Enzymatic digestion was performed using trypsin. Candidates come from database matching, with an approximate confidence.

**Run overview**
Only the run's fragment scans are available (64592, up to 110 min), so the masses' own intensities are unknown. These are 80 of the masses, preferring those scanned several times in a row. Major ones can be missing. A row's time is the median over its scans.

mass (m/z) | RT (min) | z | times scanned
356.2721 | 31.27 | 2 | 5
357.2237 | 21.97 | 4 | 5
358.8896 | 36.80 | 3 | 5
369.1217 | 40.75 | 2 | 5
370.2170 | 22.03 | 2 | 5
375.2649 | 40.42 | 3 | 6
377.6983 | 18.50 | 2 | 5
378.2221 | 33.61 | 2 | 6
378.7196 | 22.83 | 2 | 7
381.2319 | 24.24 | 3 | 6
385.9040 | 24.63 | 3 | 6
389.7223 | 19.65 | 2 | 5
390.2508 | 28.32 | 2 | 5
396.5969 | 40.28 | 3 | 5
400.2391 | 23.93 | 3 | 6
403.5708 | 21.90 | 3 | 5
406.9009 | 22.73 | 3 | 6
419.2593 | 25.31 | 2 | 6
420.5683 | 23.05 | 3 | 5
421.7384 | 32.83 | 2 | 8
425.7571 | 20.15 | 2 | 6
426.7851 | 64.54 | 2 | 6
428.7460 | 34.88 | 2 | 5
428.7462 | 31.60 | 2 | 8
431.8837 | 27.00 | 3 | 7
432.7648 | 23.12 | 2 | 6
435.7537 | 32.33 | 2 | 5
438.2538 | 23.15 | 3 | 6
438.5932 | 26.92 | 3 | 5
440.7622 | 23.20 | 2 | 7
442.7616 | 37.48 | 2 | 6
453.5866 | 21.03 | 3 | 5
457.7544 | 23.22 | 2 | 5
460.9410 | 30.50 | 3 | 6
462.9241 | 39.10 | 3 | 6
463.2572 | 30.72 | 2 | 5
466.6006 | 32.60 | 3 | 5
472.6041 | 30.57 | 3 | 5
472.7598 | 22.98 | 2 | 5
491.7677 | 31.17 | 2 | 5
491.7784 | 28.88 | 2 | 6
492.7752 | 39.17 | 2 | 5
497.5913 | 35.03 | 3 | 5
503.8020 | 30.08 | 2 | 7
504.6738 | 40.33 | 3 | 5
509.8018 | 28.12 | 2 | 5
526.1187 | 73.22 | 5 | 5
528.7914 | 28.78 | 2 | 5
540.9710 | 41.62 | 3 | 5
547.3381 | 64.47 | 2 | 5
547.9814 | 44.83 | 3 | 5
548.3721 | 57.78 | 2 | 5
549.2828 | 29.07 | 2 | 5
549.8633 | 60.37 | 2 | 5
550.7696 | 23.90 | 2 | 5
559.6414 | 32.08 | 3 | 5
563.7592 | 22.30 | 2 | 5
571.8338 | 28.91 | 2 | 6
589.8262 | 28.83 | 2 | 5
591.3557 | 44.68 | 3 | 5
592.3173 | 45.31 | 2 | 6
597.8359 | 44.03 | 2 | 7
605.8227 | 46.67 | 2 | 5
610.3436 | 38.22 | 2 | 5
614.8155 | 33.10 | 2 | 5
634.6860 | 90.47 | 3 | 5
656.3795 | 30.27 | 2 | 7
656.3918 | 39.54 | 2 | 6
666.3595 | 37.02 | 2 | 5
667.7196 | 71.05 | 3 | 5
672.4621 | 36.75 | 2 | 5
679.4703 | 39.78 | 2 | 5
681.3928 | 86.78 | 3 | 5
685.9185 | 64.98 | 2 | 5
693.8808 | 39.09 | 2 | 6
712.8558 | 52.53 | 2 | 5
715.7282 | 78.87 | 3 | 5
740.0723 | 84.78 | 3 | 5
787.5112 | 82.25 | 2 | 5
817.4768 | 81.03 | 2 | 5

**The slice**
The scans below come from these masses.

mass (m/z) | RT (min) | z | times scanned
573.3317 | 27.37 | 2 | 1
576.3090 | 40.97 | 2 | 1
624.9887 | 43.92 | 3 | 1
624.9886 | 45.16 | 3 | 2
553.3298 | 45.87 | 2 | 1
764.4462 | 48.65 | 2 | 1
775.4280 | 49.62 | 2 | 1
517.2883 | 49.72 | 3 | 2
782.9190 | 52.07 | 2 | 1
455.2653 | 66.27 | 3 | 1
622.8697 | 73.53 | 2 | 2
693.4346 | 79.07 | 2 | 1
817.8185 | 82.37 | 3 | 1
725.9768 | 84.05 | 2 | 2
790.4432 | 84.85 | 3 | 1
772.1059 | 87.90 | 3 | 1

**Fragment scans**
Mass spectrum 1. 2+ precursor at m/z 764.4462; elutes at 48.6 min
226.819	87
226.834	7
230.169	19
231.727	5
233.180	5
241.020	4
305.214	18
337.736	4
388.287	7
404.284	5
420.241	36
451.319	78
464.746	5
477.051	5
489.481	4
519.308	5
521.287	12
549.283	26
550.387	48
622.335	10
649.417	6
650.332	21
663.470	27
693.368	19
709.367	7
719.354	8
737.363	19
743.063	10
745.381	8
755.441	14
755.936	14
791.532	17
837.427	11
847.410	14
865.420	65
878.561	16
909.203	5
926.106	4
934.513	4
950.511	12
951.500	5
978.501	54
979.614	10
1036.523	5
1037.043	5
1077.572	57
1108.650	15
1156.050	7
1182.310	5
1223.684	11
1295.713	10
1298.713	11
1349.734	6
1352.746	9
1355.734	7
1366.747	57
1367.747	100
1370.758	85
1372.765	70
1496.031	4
What each peak is:
451.319	y1
550.387	y2
663.470	y3
791.532	y4
878.561	y5
979.614	y6
1108.650	y7
420.241	b1
549.283	b2
650.332	b3
737.363	b4
865.420	b5
978.501	b6
1077.572	b7
719.354	b4-H2O
847.410	b5-H2O
521.287	a2
622.335	a3
709.367	a4
837.427	a5
950.511	a6
755.441	prec-H2O(2+)
755.936	prec-NH3(2+)
305.214	intact tag
Best candidate: (+304.21)-DQ(+0.98)TSQIVK(+304.21) [0.99]

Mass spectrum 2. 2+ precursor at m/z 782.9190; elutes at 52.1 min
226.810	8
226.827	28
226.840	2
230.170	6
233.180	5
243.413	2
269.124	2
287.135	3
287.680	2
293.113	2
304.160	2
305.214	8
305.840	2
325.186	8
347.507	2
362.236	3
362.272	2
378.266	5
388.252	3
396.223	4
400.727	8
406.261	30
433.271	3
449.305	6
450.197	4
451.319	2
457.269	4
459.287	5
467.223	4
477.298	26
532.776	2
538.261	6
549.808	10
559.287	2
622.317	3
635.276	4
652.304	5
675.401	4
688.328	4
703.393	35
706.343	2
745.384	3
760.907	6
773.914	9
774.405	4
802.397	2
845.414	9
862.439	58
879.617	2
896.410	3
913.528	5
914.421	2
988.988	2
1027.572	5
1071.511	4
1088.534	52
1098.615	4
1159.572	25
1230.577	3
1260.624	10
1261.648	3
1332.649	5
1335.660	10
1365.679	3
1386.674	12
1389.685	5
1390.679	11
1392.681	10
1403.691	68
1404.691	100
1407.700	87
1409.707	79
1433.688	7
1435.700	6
What each peak is:
304.160	y2
467.223	y3
538.261	y4
652.304	y5
862.439	y7
1088.534	y9
1159.572	y10
406.261	b1
477.298	b2
703.393	b4
913.528	b6
1027.572	b7
1098.615	b8
287.135	y2-NH3
450.197	y3-NH3
635.276	y5-NH3
845.414	y7-NH3
1071.511	y9-NH3
459.287	b2-H2O
378.266	a1
449.305	a2
675.401	a4
773.914	prec-H2O(2+)
774.405	prec-NH3(2+)
325.186	int PLN
396.223	int PLNA
559.287	int PLNAY
622.317	int PEPLNA
688.328	int PLNAYE
305.214	intact tag
Best candidate: (+304.21)-TAPEPLNAYER [0.99]

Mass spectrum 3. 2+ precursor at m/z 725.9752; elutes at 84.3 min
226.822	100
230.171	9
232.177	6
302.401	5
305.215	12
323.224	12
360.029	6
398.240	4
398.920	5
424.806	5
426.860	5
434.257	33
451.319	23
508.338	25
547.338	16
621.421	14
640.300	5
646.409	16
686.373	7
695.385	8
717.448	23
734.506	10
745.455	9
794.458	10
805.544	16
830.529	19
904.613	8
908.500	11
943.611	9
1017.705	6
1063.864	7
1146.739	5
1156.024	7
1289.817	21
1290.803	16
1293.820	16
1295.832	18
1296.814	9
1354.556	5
What each peak is:
451.319	y1
508.338	y2
621.421	y3
734.506	y4
805.544	y5
904.613	y6
1017.705	y7
434.257	b1
547.338	b2
646.409	b3
717.448	b4
830.529	b5
943.611	b6
305.215	intact tag
Best candidate: (+304.21)-EIVALLGK(+304.21) [0.99]

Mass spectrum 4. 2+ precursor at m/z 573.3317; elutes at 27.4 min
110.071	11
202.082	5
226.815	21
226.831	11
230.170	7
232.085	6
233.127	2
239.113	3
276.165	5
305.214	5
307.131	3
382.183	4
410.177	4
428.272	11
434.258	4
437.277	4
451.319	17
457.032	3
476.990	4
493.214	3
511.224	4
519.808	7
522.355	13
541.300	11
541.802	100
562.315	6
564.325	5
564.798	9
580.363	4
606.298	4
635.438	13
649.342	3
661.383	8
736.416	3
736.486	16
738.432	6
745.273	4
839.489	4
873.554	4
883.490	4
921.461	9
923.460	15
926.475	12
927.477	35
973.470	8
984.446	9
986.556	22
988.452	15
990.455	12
What each peak is:
451.319	y1
522.355	y2
635.438	y3
736.486	y4
873.554	y5
437.277	y5(2+)
202.082	b2
410.177	b4
511.224	b5
428.272	y5-H2O(2+)
493.214	b5-H2O
606.298	b6-H2O
382.183	a4
564.325	prec-H2O(2+)
110.071	Imm-H
305.214	intact tag
Best candidate: NSAHTLAK(+304.21) [0.99]

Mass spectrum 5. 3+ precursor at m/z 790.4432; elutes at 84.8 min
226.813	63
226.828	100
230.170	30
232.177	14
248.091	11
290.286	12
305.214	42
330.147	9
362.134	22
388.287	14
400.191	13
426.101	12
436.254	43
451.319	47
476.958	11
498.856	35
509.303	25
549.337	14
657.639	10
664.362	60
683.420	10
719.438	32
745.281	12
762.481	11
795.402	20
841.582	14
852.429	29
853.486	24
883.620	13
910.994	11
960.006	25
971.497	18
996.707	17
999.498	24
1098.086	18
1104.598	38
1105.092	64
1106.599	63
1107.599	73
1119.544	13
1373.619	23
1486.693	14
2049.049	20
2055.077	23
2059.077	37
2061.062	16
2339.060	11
What each peak is:
451.319	y1
883.620	y2
996.707	y3
498.856	y3(2+)
853.486	y9(2+)
910.994	y10(2+)
436.254	b1
549.337	b2
664.362	b3
795.402	b4
852.429	b5
999.498	b6
1373.619	b9
1486.693	b10
960.006	b11(2+)
971.497	a6
305.214	intact tag
Best candidate: (+304.21)-MLDMGFMQDIK(+304.21)K(+304.21) [0.99]

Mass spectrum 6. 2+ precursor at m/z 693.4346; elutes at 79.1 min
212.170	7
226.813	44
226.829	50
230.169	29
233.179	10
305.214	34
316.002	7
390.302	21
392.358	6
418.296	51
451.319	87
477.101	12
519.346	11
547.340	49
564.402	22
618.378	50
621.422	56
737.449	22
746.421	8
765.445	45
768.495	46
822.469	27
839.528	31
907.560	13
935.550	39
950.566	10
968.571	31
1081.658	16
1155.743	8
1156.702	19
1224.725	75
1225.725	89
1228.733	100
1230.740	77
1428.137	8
What each peak is:
451.319	y1
564.402	y2
621.422	y3
768.495	y4
839.528	y5
968.571	y6
418.296	b1
547.340	b2
618.378	b3
765.445	b4
822.469	b5
935.550	b6
390.302	a1
519.346	a2
737.449	a4
907.560	a6
305.214	intact tag
Best candidate: (+304.21)-LQ(+0.98)AFGLK(+304.21) [0.99]

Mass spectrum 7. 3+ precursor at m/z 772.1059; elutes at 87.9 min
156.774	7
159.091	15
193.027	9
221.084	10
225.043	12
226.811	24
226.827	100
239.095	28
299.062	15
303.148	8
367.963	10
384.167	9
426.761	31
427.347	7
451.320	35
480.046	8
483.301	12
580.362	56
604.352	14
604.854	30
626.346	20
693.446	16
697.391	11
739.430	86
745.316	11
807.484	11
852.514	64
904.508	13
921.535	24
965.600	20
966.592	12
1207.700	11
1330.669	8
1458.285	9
What each peak is:
451.320	y1
580.362	y2
693.446	y3
807.484	y4
921.535	y5
626.346	b3
739.430	b4
852.514	b5
965.600	b6
1207.700	b9
904.508	y5-NH3
159.091	Imm-W
Best candidate: (+304.21)-GYTLILGNAWNNLEK(+304.21) [0.99]

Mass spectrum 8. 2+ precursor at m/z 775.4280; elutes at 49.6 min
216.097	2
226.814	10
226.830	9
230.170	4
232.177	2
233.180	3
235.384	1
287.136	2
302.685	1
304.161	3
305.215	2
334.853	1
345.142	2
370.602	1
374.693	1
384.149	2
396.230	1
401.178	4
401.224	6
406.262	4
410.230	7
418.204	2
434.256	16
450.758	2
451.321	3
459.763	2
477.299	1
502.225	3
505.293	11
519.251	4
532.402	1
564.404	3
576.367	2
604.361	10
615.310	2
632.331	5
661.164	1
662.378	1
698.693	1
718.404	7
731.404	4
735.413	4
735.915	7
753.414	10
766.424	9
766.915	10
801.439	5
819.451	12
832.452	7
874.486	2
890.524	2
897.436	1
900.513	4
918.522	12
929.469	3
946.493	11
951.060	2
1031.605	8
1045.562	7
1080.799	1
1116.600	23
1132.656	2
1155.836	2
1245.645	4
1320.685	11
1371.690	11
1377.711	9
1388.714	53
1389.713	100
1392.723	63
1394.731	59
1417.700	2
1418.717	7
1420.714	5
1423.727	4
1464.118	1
What each peak is:
304.161	y2
418.204	y3
519.251	y4
632.331	y5
731.404	y6
832.452	y7
946.493	y8
1045.562	y9
1116.600	y10
434.256	b1
505.293	b2
604.361	b3
718.404	b4
819.451	b5
918.522	b6
1031.605	b7
1132.656	b8
287.136	y2-NH3
401.178	y3-NH3
502.225	y4-NH3
615.310	y5-NH3
929.469	y8-NH3
801.439	b5-H2O
900.513	b6-H2O
406.262	a1
477.299	a2
576.367	a3
890.524	a6
766.424	prec-H2O(2+)
766.915	prec-NH3(2+)
345.142	int TNE
305.215	intact tag
Best candidate: (+304.21)-EAVNTVITNER [0.99]

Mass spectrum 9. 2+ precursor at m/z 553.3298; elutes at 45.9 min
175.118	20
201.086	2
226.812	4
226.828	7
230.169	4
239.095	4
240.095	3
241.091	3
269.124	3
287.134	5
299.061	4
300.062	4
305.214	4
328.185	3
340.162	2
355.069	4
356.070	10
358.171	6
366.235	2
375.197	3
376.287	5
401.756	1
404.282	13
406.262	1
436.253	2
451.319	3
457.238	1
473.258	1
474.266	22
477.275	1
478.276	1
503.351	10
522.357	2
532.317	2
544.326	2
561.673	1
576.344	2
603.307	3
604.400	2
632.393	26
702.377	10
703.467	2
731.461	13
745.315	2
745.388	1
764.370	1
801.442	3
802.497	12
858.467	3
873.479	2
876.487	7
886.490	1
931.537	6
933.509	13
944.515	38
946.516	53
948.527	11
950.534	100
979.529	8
What each peak is:
175.118	y1
375.197	y3
474.266	y4
603.307	y5
702.377	y6
404.282	b1
503.351	b2
632.393	b3
731.461	b4
802.497	b5
931.537	b6
287.134	y2-NH3
358.171	y3-NH3
457.238	y4-NH3
376.287	a1
604.400	a3
703.467	a4
544.326	prec-H2O(2+)
328.185	int VEV
305.214	intact tag
Best candidate: (+304.21)-VVEVAER [0.99]

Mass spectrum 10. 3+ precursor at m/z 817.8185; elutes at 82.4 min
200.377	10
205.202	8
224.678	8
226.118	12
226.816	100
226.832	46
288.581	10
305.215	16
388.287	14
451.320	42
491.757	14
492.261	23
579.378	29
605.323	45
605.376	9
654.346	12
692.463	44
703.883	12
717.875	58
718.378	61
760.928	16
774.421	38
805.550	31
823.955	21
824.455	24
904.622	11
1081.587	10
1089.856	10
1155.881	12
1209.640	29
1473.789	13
What each peak is:
451.320	y1
579.378	y2
692.463	y3
805.550	y4
904.622	y5
491.757	b5(2+)
1081.587	b6
1209.640	b7
605.323	b7(2+)
717.875	b9(2+)
774.421	b10(2+)
823.955	b11(2+)
226.118	int QP
305.215	intact tag
718.378	b9(2+) iso1
824.455	b11(2+) iso1
Best candidate: (+304.21)-RFNMEVQPQLVLLQK(+304.21) [0.99]

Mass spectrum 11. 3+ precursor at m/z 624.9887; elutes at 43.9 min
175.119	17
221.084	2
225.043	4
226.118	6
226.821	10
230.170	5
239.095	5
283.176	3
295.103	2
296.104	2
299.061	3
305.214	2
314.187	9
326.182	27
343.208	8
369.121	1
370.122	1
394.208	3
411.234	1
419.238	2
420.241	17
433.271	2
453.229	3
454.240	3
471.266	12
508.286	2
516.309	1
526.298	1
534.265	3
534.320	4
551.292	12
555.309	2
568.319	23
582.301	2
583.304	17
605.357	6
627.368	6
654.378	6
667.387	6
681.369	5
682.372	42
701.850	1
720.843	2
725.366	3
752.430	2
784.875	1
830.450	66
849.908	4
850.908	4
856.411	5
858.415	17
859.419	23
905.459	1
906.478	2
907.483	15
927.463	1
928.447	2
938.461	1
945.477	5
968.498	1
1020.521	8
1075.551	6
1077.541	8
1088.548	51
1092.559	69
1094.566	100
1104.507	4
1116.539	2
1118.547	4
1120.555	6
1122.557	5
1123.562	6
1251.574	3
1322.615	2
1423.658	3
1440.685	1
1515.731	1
What each peak is:
175.119	y1
471.266	y4
627.368	y5
314.187	y5(2+)
905.459	y7
453.229	y7(2+)
1440.685	y12
720.843	y12(2+)
433.271	b1
534.320	b2
605.357	b3
752.430	b4
968.498	b6
701.850	b9(2+)
454.240	y4-NH3
725.366	y6-NH3
1104.507	y9-NH3
1251.574	y10-NH3
1322.615	y11-NH3
1423.658	y12-NH3
516.309	b2-H2O
305.214	intact tag
Best candidate: (+304.21)-QTAFSQ(+0.98)YDRPQAR [0.85]

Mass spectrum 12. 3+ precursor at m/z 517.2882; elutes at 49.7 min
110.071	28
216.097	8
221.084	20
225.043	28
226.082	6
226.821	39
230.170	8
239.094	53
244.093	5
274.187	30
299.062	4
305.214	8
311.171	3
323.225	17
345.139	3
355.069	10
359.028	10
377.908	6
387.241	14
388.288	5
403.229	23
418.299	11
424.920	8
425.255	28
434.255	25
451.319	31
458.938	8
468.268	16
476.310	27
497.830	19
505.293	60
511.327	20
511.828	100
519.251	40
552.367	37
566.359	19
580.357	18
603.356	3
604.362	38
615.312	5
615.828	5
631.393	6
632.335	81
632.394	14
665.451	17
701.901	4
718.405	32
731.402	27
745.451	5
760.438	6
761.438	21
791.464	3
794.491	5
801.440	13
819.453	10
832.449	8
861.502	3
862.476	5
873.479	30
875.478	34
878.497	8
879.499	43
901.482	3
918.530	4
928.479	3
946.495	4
The same neutral mass as scan 8, in a different charge state and at about the same time. Recurring here: that scan's b3, b4, b5, y4, y5, y6, y7 and y8.
What each peak is:
519.251	y4
632.335	y5
731.402	y6
832.449	y7
946.495	y8
434.255	b1
505.293	b2
604.362	b3
718.405	b4
819.453	b5
615.312	y5-NH3
928.479	y8-H2O
801.440	b5-H2O
345.139	int TNE
305.214	intact tag
Best candidate: (+304.21)-EAVNTVITNER [0.99]

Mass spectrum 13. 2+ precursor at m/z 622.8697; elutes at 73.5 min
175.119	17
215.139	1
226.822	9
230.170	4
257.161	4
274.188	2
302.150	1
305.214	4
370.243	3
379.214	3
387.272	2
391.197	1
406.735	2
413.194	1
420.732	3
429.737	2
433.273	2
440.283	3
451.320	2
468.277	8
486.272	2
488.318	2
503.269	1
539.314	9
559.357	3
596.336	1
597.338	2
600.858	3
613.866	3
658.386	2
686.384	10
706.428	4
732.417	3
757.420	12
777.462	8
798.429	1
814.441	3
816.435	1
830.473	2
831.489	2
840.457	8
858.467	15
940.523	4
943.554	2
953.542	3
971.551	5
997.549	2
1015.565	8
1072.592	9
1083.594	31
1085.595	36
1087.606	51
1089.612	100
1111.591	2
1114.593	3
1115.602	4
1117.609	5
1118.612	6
What each peak is:
175.119	y1
274.188	y2
387.272	y3
488.318	y4
559.357	y5
706.428	y6
777.462	y7
468.277	b1
539.314	b2
686.384	b3
757.420	b4
858.467	b5
971.551	b6
257.161	y2-NH3
370.243	y3-NH3
840.457	b5-H2O
953.542	b6-H2O
440.283	a1
658.386	a3
830.473	a5
943.554	a6
613.866	prec-H2O(2+)
391.197	int AFAT
305.214	intact tag
Best candidate: (+304.21)-YAFATLVR [0.99]

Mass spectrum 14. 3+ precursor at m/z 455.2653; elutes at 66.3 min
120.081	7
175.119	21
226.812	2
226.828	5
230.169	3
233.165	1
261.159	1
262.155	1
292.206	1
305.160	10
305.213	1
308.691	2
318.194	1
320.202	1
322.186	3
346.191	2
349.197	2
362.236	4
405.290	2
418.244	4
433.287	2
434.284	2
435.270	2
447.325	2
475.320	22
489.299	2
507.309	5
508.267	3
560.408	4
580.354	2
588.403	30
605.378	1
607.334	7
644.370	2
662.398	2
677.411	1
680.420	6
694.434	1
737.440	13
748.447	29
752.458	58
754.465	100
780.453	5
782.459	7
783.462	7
What each peak is:
175.119	y1
322.186	y2
508.267	y3
607.334	y4
507.309	b2
644.370	b3
305.160	y2-NH3
489.299	b2-H2O
120.081	Imm-F
305.213	intact tag
Best candidate: (+304.21)-TTHLVWFR [0.90]

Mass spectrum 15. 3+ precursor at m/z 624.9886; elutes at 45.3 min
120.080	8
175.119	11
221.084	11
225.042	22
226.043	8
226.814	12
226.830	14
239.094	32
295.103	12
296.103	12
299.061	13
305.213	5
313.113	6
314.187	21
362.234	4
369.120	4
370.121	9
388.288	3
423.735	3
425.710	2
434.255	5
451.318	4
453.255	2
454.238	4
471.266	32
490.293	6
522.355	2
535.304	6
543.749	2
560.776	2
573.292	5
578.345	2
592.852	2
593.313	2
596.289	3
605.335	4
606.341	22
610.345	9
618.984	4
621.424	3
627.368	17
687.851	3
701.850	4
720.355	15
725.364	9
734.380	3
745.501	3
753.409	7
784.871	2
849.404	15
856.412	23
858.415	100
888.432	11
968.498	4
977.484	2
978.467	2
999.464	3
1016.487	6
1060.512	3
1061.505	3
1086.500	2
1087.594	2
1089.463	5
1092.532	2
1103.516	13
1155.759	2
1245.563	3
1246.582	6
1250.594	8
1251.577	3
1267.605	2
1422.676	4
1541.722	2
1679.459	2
Same precursor as scan 11. A modification may sit on another residue here, which would move the fragments between the two sites. Recurring here: scan 11's b6, b9(2+), y1, y4, y5 and y5(2+).
What each peak is:
175.119	y1
471.266	y4
627.368	y5
314.187	y5(2+)
560.776	y9(2+)
1267.605	y10
720.355	y12(2+)
434.255	b1
535.304	b2
606.341	b3
753.409	b4
968.498	b6
1246.582	b8
701.850	b9(2+)
453.255	y4-H2O
454.238	y4-NH3
610.345	y5-NH3
725.364	y6-NH3
888.432	y7-NH3
1016.487	y8-NH3
1103.516	y9-NH3
1250.594	y10-NH3
1422.676	y12-NH3
578.345	a3
618.984	prec-H2O(3+)
120.080	Imm-F
305.213	intact tag
Best candidate: (+304.21)-Q(+0.98)TAFSQYDRPQAR [0.99]

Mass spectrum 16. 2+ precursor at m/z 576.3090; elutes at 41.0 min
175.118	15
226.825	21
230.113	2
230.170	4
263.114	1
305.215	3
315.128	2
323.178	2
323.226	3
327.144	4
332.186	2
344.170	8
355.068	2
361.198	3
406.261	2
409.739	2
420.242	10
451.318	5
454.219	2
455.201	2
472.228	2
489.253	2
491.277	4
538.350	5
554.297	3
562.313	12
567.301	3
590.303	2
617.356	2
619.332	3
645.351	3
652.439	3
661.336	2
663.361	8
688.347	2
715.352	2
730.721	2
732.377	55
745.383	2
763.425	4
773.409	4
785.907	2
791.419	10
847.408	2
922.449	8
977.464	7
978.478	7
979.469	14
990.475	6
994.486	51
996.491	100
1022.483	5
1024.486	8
What each peak is:
175.118	y1
361.198	y2
489.253	y3
590.303	y4
661.336	y5
732.377	y6
420.242	b1
491.277	b2
562.313	b3
663.361	b4
791.419	b5
344.170	y2-NH3
472.228	y3-NH3
715.352	y6-NH3
645.351	b4-H2O
773.409	b5-H2O
763.425	a5
567.301	prec-H2O(2+)
305.215	intact tag
Best candidate: (+304.21)-DAATQWR [0.99]

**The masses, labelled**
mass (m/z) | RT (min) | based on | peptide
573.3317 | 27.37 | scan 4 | NSAHTLAK(+304.21)
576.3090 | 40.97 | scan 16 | (+304.21)-DAATQWR
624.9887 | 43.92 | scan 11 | (+304.21)-QTAFSQ(+0.98)YDRPQAR
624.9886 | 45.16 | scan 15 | (+304.21)-Q(+0.98)TAFSQYDRPQAR
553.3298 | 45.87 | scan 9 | (+304.21)-VVEVAER
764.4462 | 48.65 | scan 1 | (+304.21)-DQ(+0.98)TSQIVK(+304.21)
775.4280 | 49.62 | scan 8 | (+304.21)-EAVNTVITNER
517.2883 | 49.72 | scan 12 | (+304.21)-EAVNTVITNER
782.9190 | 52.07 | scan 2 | (+304.21)-TAPEPLNAYER
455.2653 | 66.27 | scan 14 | (+304.21)-TTHLVWFR
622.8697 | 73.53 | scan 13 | (+304.21)-YAFATLVR
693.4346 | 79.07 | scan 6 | (+304.21)-LQ(+0.98)AFGLK(+304.21)
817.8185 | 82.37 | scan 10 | (+304.21)-RFNMEVQPQLVLLQK(+304.21)
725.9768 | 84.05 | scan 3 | (+304.21)-EIVALLGK(+304.21)
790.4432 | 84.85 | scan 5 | (+304.21)-MLDMGFMQDIK(+304.21)K(+304.21)
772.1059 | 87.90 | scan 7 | (+304.21)-GYTLILGNAWNNLEK(+304.21)